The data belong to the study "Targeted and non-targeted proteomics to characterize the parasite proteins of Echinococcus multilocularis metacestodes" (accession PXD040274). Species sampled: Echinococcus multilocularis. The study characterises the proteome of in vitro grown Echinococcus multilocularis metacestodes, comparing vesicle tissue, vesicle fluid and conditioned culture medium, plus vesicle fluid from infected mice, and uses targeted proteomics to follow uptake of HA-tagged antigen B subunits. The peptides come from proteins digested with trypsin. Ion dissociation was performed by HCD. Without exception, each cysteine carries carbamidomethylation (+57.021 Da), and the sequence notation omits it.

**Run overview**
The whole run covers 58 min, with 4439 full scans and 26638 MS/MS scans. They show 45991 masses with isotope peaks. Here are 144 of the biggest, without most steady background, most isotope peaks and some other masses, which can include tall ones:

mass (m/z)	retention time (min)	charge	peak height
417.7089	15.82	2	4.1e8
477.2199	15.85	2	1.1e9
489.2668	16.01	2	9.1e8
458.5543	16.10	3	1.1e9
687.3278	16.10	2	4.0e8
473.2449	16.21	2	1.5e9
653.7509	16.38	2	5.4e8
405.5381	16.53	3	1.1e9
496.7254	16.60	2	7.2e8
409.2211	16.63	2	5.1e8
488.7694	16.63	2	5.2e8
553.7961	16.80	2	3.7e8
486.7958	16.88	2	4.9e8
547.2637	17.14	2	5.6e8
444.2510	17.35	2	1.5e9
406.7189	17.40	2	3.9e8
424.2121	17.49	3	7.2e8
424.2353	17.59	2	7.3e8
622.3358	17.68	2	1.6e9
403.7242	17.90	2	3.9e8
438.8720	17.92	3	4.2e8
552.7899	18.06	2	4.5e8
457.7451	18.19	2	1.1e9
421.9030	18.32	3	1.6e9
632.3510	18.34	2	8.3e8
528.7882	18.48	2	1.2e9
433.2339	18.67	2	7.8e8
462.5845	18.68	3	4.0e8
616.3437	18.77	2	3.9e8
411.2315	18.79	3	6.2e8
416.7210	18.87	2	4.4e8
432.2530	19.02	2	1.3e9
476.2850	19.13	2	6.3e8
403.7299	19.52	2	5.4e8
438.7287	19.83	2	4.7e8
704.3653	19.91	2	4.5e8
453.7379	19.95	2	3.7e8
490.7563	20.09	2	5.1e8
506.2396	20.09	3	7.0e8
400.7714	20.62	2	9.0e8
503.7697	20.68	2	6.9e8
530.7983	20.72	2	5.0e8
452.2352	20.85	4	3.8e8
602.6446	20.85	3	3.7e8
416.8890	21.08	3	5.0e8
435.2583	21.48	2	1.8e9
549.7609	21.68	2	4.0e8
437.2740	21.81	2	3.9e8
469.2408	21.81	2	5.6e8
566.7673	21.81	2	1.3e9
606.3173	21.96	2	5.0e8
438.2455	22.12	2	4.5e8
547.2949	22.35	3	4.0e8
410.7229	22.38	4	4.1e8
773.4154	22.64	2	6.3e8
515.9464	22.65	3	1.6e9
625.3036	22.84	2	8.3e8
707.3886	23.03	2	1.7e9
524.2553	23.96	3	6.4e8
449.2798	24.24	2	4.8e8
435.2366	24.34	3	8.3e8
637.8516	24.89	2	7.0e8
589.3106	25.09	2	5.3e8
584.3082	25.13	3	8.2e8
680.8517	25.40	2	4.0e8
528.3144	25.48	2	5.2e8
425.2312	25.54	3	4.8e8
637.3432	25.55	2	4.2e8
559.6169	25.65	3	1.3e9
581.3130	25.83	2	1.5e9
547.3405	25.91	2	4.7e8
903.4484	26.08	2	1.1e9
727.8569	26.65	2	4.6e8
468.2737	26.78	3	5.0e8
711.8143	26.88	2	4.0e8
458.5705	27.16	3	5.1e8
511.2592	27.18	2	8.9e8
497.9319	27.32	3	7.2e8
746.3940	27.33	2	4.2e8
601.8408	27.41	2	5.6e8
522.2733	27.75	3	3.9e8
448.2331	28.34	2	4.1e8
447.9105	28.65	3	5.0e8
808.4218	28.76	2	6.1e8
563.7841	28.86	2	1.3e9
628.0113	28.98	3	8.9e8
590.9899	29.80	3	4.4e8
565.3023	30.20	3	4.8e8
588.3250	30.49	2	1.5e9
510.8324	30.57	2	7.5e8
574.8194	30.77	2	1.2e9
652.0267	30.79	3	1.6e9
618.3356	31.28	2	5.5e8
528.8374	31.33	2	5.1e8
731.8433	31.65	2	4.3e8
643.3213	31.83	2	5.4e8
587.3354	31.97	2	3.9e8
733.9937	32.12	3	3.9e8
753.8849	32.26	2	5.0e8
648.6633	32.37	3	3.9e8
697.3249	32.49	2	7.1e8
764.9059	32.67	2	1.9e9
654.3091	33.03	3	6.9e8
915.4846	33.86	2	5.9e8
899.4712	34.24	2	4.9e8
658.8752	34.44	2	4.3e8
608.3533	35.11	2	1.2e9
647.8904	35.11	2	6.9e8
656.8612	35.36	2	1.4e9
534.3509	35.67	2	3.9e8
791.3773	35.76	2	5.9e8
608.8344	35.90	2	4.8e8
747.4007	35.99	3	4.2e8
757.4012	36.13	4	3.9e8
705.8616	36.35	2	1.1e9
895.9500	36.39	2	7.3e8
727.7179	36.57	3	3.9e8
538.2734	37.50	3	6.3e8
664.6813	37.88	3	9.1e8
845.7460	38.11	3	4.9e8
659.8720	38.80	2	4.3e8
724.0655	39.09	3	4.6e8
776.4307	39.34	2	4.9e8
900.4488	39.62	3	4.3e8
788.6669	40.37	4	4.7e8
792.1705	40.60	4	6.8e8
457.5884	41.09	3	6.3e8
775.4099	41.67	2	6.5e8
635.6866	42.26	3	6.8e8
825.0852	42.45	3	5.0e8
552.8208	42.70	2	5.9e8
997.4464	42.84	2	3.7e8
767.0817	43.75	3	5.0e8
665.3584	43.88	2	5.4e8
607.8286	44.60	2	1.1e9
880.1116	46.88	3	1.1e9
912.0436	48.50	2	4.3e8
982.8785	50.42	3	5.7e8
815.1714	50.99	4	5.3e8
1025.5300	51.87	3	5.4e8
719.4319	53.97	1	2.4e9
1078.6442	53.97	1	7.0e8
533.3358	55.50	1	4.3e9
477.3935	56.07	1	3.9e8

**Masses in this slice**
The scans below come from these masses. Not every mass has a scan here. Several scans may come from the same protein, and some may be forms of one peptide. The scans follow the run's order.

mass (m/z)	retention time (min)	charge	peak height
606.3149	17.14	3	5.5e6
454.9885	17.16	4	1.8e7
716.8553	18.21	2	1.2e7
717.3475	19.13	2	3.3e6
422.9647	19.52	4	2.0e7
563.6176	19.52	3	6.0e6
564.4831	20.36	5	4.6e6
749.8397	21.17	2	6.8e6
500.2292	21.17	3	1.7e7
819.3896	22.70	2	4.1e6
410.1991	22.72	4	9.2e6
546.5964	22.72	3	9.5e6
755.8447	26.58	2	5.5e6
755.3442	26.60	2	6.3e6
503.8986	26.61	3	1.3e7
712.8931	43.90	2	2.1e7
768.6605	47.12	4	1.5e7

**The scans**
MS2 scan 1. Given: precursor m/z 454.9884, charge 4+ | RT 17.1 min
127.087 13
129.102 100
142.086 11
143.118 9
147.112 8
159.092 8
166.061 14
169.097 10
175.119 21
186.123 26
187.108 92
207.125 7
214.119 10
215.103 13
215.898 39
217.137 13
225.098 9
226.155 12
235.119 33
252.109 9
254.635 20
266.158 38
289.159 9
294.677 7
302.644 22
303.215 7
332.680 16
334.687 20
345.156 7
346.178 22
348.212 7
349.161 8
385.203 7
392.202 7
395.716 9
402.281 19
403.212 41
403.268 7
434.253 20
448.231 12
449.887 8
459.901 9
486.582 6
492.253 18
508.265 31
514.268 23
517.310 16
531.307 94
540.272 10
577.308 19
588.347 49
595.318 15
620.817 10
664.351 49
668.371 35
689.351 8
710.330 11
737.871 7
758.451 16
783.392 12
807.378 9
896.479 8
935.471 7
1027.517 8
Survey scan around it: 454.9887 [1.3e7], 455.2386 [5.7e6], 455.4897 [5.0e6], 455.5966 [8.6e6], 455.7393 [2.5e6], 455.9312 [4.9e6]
Ion assignments:
* 147.112 = y1
* 303.215 = y2
* 434.253 = y3
* 531.307 = y4
* 266.158 = y4^2+
* 668.371 = y5
* 334.687 = y5^2+
* 783.392 = y6
* 392.202 = y6^2+
* 896.479 = y7
* 1027.517 = y8
* 514.268 = y8^2+
* 620.817 = y10^2+
* 689.351 = y11^2+
* 459.901 = y11^3+
* 737.871 = y12^2+
* 492.253 = y12^3+
* 215.103 = b2
* 577.308 = b5
* 289.159 = b5^2+
* 346.178 = b6^2+
* 395.716 = b7^2+
* 129.102 = y1-18
* 187.108 = a2
* 186.123 = int. NV-28
* 207.125 = int. PH-28
* 214.119 = int. NV
* 226.155 = int. KP
* 235.119 = int. PH
* 252.109 = int. HN
* 349.161 = int. PHN
* 385.203 = int. PMR
* 448.231 = int. PHNV
Peptide matches:
* DVKPHNVMIDHPMRK (prob. 99%)
Looks chimeric with: RHVDVGIADKVR [z=3] - y1 175.119, y3 402.281, b4 508.265, y4 517.310, y5 588.347, b6 664.351, y7 758.451

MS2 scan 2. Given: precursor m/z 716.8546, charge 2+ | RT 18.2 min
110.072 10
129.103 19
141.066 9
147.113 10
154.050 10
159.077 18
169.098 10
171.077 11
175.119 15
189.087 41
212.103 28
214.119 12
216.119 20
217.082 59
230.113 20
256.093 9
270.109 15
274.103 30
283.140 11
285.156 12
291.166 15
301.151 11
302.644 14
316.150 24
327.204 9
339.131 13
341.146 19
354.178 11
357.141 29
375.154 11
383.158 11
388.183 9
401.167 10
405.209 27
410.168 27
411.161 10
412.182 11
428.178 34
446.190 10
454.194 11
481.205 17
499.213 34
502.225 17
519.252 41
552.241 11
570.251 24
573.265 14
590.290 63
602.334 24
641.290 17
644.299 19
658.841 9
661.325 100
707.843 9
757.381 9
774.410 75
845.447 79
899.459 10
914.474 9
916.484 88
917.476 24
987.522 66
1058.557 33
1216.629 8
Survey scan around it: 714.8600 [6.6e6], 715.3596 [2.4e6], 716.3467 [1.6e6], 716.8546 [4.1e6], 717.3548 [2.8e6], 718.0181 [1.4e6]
Ion assignments:
* 147.113 = y1
* 291.166 = y3
* 405.209 = y4
* 519.252 = y5
* 590.290 = y6
* 661.325 = y7
* 774.410 = y8
* 845.447 = y9
* 916.484 = y10
* 987.522 = y11
* 1058.557 = y12
* 1216.629 = y14
* 217.082 = b2
* 274.103 = b3
* 375.154 = b4
* 446.190 = b5
* 129.103 = y1-18
* 388.183 = y4-17
* 502.225 = y5-17
* 573.265 = y6-17
* 644.299 = y7-17
* 757.381 = y8-17
* 899.459 = y10-17
* 256.093 = b3-18
* 357.141 = b4-18
* 428.178 = b5-18
* 499.213 = b6-18
* 570.251 = b7-18
* 641.290 = b8-18
* 189.087 = a2
* 707.843 = parent-18^2+
* 141.066 = int. GT-18
* 159.077 = int. GT
* 212.103 = int. GTA-18
* 214.119 = int. AAA
* 230.113 = int. GTA
* 285.156 = int. AAAA
* 301.151 = int. GTAA
* 327.204 = int. AAAI
Peptide matches:
* SEGTAAAAIAANNGSK (prob. 99%)

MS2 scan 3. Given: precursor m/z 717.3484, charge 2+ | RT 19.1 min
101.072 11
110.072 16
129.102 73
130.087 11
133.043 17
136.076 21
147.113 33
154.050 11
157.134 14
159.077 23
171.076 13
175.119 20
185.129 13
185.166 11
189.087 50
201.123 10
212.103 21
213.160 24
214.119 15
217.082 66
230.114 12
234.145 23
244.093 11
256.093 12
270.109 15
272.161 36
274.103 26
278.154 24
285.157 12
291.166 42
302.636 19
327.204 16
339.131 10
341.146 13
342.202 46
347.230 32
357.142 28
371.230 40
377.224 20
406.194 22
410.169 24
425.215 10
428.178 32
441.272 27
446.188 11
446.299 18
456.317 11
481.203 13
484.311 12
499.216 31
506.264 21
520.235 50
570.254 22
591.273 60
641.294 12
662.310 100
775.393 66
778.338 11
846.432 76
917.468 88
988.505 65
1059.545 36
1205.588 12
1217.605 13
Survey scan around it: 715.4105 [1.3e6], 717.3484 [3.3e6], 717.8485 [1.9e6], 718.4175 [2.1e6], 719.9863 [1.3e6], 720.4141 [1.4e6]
Compared with scan 2, the neutral mass is about 0.99 Da heavier. Recurring here: scan 2's b2, b3, b5, y1 and y3. Moved by the same mass: that scan's y4 to 406.194, y5 to 520.235, y6 to 591.273, y7 to 662.310, y8 to 775.393.
Ion assignments:
* 147.113 = y1
* 234.145 = y2
* 291.166 = y3
* 406.194 = y4
* 520.235 = y5
* 591.273 = y6
* 662.310 = y7
* 775.393 = y8
* 846.432 = y9
* 917.468 = y10
* 988.505 = y11
* 1059.545 = y12
* 1217.605 = y14
* 217.082 = b2
* 274.103 = b3
* 446.188 = b5
* 129.102 = y1-18
* 130.087 = y1-17
* 256.093 = b3-18
* 357.142 = b4-18
* 428.178 = b5-18
* 499.216 = b6-18
* 570.254 = b7-18
* 641.294 = b8-18
* 189.087 = a2
* 157.134 = int. AI-28
* 159.077 = int. GT
* 185.129 = int. AI
* 212.103 = int. GTA-18
* 214.119 = int. AAA
* 230.114 = int. GTA
* 285.157 = int. AAAA
* 327.204 = int. AAAI
Peptide matches:
* SEGTAAAAIAANN(deam)GSK (prob. 99%)

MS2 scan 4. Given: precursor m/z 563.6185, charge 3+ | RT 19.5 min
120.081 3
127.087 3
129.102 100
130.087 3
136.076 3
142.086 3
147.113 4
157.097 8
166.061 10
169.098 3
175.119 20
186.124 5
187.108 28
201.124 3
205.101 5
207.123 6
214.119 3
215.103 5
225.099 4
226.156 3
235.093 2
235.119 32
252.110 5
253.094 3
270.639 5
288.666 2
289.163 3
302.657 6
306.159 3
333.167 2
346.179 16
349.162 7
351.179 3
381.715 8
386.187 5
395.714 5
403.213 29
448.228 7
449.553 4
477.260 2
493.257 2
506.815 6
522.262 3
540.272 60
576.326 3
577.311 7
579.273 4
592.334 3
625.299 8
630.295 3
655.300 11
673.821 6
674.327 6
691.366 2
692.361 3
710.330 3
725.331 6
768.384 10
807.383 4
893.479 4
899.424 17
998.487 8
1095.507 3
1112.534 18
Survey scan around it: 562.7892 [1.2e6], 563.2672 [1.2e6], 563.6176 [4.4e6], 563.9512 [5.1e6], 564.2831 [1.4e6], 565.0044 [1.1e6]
Relative to scan 1, the neutral mass is about 128.09 Da lighter. Shared peaks include scan 1's b2, b5, b5^2+, b6^2+ and b7^2+. Moved by the same mass, divided by the ion's charge: scan 1's y2 to 175.119 (y1 here), y3 to 306.159 (y2 here), y4 to 403.213 (y3 here), y5 to 540.272 (y4 here), y5^2+ to 270.639 (y4^2+ here).
Ion assignments:
* 175.119 = y1
* 306.159 = y2
* 403.213 = y3
* 540.272 = y4
* 270.639 = y4^2+
* 655.300 = y5
* 768.384 = y6
* 899.424 = y7
* 998.487 = y8
* 1112.534 = y9
* 625.299 = y10^2+
* 673.821 = y11^2+
* 449.553 = y11^3+
* 215.103 = b2
* 577.311 = b5
* 289.163 = b5^2+
* 346.179 = b6^2+
* 395.714 = b7^2+
* 386.187 = y3-17
* 522.262 = y4-18
* 1095.507 = y9-17
* 674.327 = b6-17
* 187.108 = a2
* 186.124 = int. NV-28
* 207.123 = int. PH-28
* 214.119 = int. NV
* 225.099 = int. DH-28
* 226.156 = int. KP
* 235.119 = int. PH
* 252.110 = int. HN
* 253.094 = int. DH
* 349.162 = int. PHN
* 351.179 = int. HNV
* 448.228 = int. PHNV
* 477.260 = int. KPHN
* 579.273 = int. PHNVM
Peptide matches:
* DVKPHNVMIDHPMR (prob. 99%)

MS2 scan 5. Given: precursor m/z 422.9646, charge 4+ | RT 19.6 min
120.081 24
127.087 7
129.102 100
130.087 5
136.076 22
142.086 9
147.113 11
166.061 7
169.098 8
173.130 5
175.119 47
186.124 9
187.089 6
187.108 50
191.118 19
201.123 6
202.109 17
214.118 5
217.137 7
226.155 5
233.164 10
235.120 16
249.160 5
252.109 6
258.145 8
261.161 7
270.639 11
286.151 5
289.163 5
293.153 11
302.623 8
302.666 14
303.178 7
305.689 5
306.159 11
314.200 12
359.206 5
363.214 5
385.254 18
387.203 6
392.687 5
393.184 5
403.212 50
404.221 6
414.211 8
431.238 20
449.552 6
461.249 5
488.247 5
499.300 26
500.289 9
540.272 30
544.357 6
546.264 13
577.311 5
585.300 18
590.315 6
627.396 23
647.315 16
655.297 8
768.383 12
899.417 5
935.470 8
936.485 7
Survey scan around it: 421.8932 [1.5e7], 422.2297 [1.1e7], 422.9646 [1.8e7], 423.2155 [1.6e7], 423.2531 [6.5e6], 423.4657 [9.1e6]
Same neutral mass as scan 4, at another charge and at about the same time. Shared peaks include scan 4's y2, y3, y4, y4^2+, y5, y6, y7 and y11^3+.
Ion assignments:
* 175.119 = y1
* 306.159 = y2
* 403.212 = y3
* 202.109 = y3^2+
* 540.272 = y4
* 270.639 = y4^2+
* 655.297 = y5
* 768.383 = y6
* 899.417 = y7
* 449.552 = y11^3+
* 577.311 = b5
* 387.203 = b7-17^2+
* 187.108 = a2
* 363.214 = int. KPH
Peptide matches:
* DVKPHNVMIDHPMR (prob. 99%)

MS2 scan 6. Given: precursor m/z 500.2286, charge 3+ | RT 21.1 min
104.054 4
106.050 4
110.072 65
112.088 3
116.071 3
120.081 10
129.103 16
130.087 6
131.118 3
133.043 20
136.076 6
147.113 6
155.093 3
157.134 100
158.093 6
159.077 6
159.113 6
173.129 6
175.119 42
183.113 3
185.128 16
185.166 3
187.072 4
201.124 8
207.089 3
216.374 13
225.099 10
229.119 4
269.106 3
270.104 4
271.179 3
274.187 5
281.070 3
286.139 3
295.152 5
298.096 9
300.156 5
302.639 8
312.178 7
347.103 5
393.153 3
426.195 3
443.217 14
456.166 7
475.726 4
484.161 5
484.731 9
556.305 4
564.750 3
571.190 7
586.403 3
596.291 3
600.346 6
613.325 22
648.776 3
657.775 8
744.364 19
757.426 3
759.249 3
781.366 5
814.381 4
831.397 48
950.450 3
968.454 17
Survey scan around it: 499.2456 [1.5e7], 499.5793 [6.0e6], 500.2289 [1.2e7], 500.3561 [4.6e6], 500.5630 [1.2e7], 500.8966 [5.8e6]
Ion assignments:
* 175.119 = y1
* 312.178 = y2
* 443.217 = y3
* 556.305 = y4
* 613.325 = y5
* 744.364 = y6
* 831.397 = y7
* 968.454 = y8
* 484.731 = y8^2+
* 564.750 = y9^2+
* 657.775 = y11^2+
* 185.128 = b2
* 300.156 = b3
* 158.093 = y1-17
* 295.152 = y2-17
* 426.195 = y3-17
* 596.291 = y5-17
* 950.450 = y8-18
* 475.726 = y8-18^2+
* 648.776 = y11-18^2+
* 157.134 = a2
* 159.077 = int. DA-28
* 187.072 = int. DA
* 201.124 = int. LD-28
* 207.089 = int. HS-18
* 225.099 = int. HS
* 229.119 = int. LD
* 269.106 = int. MH
* 270.104 = int. CH-28
* 298.096 = int. CH
* 347.103 = int. DAC
* 456.166 = int. ACHS
* 484.161 = int. DACH
* 104.054 = imm M
* 110.072 = imm H
* 112.088 = imm R-17
* 133.043 = imm C(cam)
Peptide matches:
* ALDACHSMGIMHR (prob. 99%)

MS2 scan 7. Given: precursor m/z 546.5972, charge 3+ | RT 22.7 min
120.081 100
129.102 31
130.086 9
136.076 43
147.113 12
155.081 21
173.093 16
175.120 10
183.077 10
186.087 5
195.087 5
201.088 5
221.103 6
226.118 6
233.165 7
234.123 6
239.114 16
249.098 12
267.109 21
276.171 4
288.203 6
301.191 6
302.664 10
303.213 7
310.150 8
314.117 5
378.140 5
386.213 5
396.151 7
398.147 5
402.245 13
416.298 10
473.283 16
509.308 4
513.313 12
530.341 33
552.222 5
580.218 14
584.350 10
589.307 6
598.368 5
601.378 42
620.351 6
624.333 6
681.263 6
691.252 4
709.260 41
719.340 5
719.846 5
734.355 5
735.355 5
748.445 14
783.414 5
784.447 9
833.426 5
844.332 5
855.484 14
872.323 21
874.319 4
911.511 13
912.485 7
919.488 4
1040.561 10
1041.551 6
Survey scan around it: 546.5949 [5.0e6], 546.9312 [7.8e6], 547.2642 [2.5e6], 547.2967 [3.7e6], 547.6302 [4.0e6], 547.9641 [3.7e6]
Ion assignments:
* 147.113 = y1
* 303.213 = y2
* 416.298 = y3
* 530.341 = y4
* 601.378 = y5
* 301.191 = y5^2+
* 748.445 = y6
* 911.511 = y7
* 1040.561 = y8
* 589.307 = y9^2+
* 719.340 = y11^2+
* 201.088 = b2
* 129.102 = y1-18
* 130.086 = y1-17
* 513.313 = y4-17
* 584.350 = y5-17
* 183.077 = b2-18
* 314.117 = b3-18
* 580.218 = b5-18
* 709.260 = b6-18
* 872.323 = b7-18
* 173.093 = a2
* 186.087 = int. AN
* 239.114 = int. EH-28
* 249.098 = int. EH-18
* 267.109 = int. EH
* 378.140 = int. EHE-18
* 396.151 = int. EHE
* 398.147 = int. MEH
* 120.081 = imm F
* 136.076 = imm Y
* 719.846 = y11^2+ isotope
Peptide matches:
* EAMEHEYFANIRK (prob. 99%)

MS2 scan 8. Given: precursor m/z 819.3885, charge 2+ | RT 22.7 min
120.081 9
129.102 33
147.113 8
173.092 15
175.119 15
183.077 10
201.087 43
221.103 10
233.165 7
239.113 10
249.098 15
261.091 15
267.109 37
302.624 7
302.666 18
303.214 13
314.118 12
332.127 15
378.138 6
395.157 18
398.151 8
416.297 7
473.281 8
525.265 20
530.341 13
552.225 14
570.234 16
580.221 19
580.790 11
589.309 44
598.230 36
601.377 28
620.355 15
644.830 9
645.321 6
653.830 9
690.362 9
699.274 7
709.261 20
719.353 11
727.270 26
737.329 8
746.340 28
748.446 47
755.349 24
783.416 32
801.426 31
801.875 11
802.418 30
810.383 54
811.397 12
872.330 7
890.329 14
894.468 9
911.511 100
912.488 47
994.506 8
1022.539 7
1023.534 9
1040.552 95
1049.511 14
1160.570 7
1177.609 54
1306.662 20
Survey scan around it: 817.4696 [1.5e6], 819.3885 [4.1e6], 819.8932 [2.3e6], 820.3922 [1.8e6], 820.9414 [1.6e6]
The same neutral mass as scan 7, in a different charge state and at about the same time. The peaks in common include that scan's y3, y4, y5, y6, y7, y8, y9^2+ and y11^2+.
Ion assignments:
* 147.113 = y1
* 303.214 = y2
* 416.297 = y3
* 530.341 = y4
* 601.377 = y5
* 748.446 = y6
* 911.511 = y7
* 1040.552 = y8
* 1177.609 = y9
* 589.309 = y9^2+
* 1306.662 = y10
* 653.830 = y10^2+
* 719.353 = y11^2+
* 201.087 = b2
* 332.127 = b3
* 598.230 = b5
* 727.270 = b6
* 890.329 = b7
* 746.340 = b12^2+
* 129.102 = y1-18
* 1022.539 = y8-18
* 1023.534 = y8-17
* 580.790 = y9-17^2+
* 644.830 = y10-18^2+
* 645.321 = y10-17^2+
* 183.077 = b2-18
* 314.118 = b3-18
* 580.221 = b5-18
* 709.261 = b6-18
* 872.330 = b7-18
* 737.329 = b12-18^2+
* 173.092 = a2
* 570.234 = a5
* 699.274 = a6
* 810.383 = parent-18^2+
* 239.113 = int. EH-28
* 249.098 = int. EH-18
* 261.091 = int. ME
* 267.109 = int. EH
* 398.151 = int. MEH
* 120.081 = imm F
Peptide matches:
* EAMEHEYFANIRK (prob. 99%)

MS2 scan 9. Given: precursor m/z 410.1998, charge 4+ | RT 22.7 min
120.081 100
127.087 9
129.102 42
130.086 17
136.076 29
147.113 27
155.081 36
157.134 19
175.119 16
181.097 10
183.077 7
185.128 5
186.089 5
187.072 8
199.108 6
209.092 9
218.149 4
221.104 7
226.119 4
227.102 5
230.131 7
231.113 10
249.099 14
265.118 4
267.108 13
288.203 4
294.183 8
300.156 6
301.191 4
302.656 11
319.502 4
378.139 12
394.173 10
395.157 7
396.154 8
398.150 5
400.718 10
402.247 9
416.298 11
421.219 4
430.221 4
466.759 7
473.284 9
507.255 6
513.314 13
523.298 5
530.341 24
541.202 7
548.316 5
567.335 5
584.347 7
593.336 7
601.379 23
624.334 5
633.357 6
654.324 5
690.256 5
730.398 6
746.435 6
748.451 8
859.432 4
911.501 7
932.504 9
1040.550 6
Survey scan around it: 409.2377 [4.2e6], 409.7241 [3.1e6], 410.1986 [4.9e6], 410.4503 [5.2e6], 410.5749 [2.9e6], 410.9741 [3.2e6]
The same neutral mass as scan 7, at another charge and at about the same time. Shared peaks include that scan's y1, y3, y4, y5, y5^2+, y6, y7 and y8.
Ion assignments:
* 147.113 = y1
* 416.298 = y3
* 530.341 = y4
* 601.379 = y5
* 301.191 = y5^2+
* 748.451 = y6
* 911.501 = y7
* 1040.550 = y8
* 129.102 = y1-18
* 130.086 = y1-17
* 513.314 = y4-17
* 584.347 = y5-17
* 183.077 = b2-18
* 378.139 = int. EHE-18
* 396.154 = int. EHE
* 398.150 = int. MEH
* 120.081 = imm F
* 136.076 = imm Y
Peptide matches:
* EAMEHEYFANIRK (prob. 99%)

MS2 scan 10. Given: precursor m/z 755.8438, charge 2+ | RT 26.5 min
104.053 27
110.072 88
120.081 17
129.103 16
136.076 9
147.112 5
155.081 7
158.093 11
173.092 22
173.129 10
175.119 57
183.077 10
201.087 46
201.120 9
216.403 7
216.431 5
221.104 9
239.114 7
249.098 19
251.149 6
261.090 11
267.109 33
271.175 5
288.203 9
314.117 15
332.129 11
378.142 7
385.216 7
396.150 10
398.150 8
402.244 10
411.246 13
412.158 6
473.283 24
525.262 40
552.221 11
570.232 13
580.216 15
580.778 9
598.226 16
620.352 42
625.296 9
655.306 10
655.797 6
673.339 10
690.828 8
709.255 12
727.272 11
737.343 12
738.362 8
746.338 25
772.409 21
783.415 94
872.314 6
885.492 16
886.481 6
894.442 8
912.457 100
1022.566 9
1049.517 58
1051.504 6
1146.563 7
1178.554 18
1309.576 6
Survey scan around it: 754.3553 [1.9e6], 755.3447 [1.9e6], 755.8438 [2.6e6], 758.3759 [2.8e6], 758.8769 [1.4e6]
Ion assignments:
* 175.119 = y1
* 288.203 = y2
* 402.244 = y3
* 473.283 = y4
* 620.352 = y5
* 783.415 = y6
* 912.457 = y7
* 1049.517 = y8
* 525.262 = y8^2+
* 1178.554 = y9
* 655.306 = y10^2+
* 690.828 = y11^2+
* 201.087 = b2
* 332.129 = b3
* 598.226 = b5
* 727.272 = b6
* 158.093 = y1-17
* 271.175 = y2-17
* 385.216 = y3-17
* 894.442 = y7-18
* 580.778 = y9-18^2+
* 183.077 = b2-18
* 314.117 = b3-18
* 580.216 = b5-18
* 709.255 = b6-18
* 173.092 = a2
* 570.232 = a5
* 746.338 = parent-18^2+
* 239.114 = int. EH-28
* 249.098 = int. EH-18
* 261.090 = int. ME
* 267.109 = int. EH
* 378.142 = int. EHE-18
* 396.150 = int. EHE
* 398.150 = int. MEH
* 104.053 = imm M
* 110.072 = imm H
* 120.081 = imm F
* 136.076 = imm Y
Peptide matches:
* EAMEHEYFANIR as its M+1 isotope (prob. 99%)

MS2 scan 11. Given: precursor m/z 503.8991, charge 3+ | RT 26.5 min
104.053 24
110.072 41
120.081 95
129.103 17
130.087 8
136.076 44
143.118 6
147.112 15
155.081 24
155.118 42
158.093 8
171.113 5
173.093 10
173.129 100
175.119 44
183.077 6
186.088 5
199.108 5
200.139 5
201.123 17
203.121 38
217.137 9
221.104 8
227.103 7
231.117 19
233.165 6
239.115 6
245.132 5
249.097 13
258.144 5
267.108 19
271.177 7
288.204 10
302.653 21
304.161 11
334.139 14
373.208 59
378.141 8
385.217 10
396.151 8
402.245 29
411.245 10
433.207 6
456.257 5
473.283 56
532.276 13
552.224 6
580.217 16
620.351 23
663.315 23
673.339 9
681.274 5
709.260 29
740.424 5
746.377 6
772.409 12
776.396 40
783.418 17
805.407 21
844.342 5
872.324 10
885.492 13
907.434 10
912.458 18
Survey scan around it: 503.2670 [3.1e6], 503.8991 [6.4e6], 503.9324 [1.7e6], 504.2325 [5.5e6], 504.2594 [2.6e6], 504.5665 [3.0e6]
Compared with scan 8, the neutral mass is about 128.09 Da lighter. Moved by the same mass: scan 8's y3 to 288.204 (y2 here), y4 to 402.245 (y3 here), y5 to 473.283 (y4 here), y6 to 620.351 (y5 here), y7 to 783.418 (y6 here).
Ion assignments:
* 175.119 = y1
* 288.204 = y2
* 402.245 = y3
* 473.283 = y4
* 620.351 = y5
* 783.418 = y6
* 912.458 = y7
* 158.093 = y1-17
* 271.177 = y2-17
* 385.217 = y3-17
* 456.257 = y4-17
* 183.077 = b2-18
* 580.217 = b5-18
* 709.260 = b6-18
* 872.324 = b7-18
* 173.093 = a2
* 186.088 = int. AN
* 239.115 = int. EH-28
* 249.097 = int. EH-18
* 267.108 = int. EH
* 378.141 = int. EHE-18
* 396.151 = int. EHE
* 104.053 = imm M
* 110.072 = imm H
* 120.081 = imm F
* 136.076 = imm Y
Peptide matches:
* EAMEHEYFANIR (prob. 99%)
Looks chimeric with: VMLMVEER [z=2] - b2 231.117, y2 304.161, y3 433.207, y4 532.276, y5 663.315, y6 776.396, y7 907.434

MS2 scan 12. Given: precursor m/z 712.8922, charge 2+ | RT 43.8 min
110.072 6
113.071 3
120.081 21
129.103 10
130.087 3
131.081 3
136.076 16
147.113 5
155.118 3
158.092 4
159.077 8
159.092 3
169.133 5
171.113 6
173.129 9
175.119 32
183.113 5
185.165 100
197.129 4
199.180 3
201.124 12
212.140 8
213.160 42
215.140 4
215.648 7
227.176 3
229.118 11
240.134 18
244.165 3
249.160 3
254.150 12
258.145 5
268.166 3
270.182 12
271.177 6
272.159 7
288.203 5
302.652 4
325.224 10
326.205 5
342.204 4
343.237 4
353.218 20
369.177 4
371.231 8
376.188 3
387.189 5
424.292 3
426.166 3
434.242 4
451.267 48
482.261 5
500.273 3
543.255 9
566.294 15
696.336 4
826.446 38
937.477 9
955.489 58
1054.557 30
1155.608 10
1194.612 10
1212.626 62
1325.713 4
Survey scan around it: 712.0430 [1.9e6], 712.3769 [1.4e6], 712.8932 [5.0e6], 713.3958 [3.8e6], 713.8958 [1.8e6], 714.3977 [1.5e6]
Ion assignments:
* 175.119 = y1
* 288.203 = y2
* 451.267 = y3
* 566.294 = y4
* 826.446 = y6
* 955.489 = y7
* 1054.557 = y8
* 1155.608 = y9
* 1212.626 = y10
* 1325.713 = y11
* 213.160 = b2
* 270.182 = b3
* 371.231 = b4
* 158.092 = y1-17
* 271.177 = y2-17
* 434.242 = y3-17
* 696.336 = y5-17
* 937.477 = y7-18
* 1194.612 = y10-18
* 353.218 = b4-18
* 185.165 = a2
* 343.237 = a4
* 131.081 = int. GT-28
* 159.077 = int. GT
* 171.113 = int. LG
* 173.129 = int. TV-28
* 183.113 = int. TV-18
* 201.124 = int. TV
* 229.118 = int. VE
* 240.134 = int. GTV-18
* 254.150 = int. LGT-18
* 258.145 = int. GTV
* 272.159 = int. LGT
* 342.204 = int. VEL
* 376.188 = int. LFD
* 387.189 = int. GTVE
* 426.166 = int. FDY
* 120.081 = imm F
* 136.076 = imm Y
Peptide matches:
* VLGTVELFDYIR (prob. 99%)

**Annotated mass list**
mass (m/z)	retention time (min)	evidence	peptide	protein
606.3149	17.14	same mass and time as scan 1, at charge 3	DVKPHNVMIDHPMRK	non-specific serine/threonine protein kinase (A0A068XY46)
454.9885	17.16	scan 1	DVKPHNVMIDHPMRK	non-specific serine/threonine protein kinase (A0A068XY46)
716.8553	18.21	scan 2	SEGTAAAAIAANNGSK	non-specific serine/threonine protein kinase (A0A068XY46)
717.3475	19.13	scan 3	SEGTAAAAIAANN(deam)GSK	non-specific serine/threonine protein kinase (A0A068XY46)
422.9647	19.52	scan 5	DVKPHNVMIDHPMR	non-specific serine/threonine protein kinase (A0A068XY46)
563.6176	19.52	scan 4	DVKPHNVMIDHPMR	non-specific serine/threonine protein kinase (A0A068XY46)
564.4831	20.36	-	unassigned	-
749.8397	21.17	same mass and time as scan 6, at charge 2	ALDACHSMGIMHR	non-specific serine/threonine protein kinase (A0A068XY46)
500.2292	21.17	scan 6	ALDACHSMGIMHR	non-specific serine/threonine protein kinase (A0A068XY46)
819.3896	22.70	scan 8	EAMEHEYFANIRK	non-specific serine/threonine protein kinase (A0A068XY46)
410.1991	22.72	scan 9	EAMEHEYFANIRK	non-specific serine/threonine protein kinase (A0A068XY46)
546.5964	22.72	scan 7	EAMEHEYFANIRK	non-specific serine/threonine protein kinase (A0A068XY46)
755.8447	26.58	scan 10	EAMEHEYFANIR as its M+1 isotope	non-specific serine/threonine protein kinase (A0A068XY46)
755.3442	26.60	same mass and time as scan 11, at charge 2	EAMEHEYFANIR	non-specific serine/threonine protein kinase (A0A068XY46)
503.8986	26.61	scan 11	EAMEHEYFANIR	non-specific serine/threonine protein kinase (A0A068XY46)
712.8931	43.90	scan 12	VLGTVELFDYIR	non-specific serine/threonine protein kinase (A0A068XY46)
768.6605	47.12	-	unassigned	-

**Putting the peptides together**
- Scans 1, 2, 3, 4, 5, 6, 7, 8, 9, 10, 11 and 12: 7 peptides of non-specific serine/threonine protein kinase (EmuJ_000457900, A0A068XY46). These scans cover residues 141-168, 246-257, 315-327 and 330-345 of its 440 residues.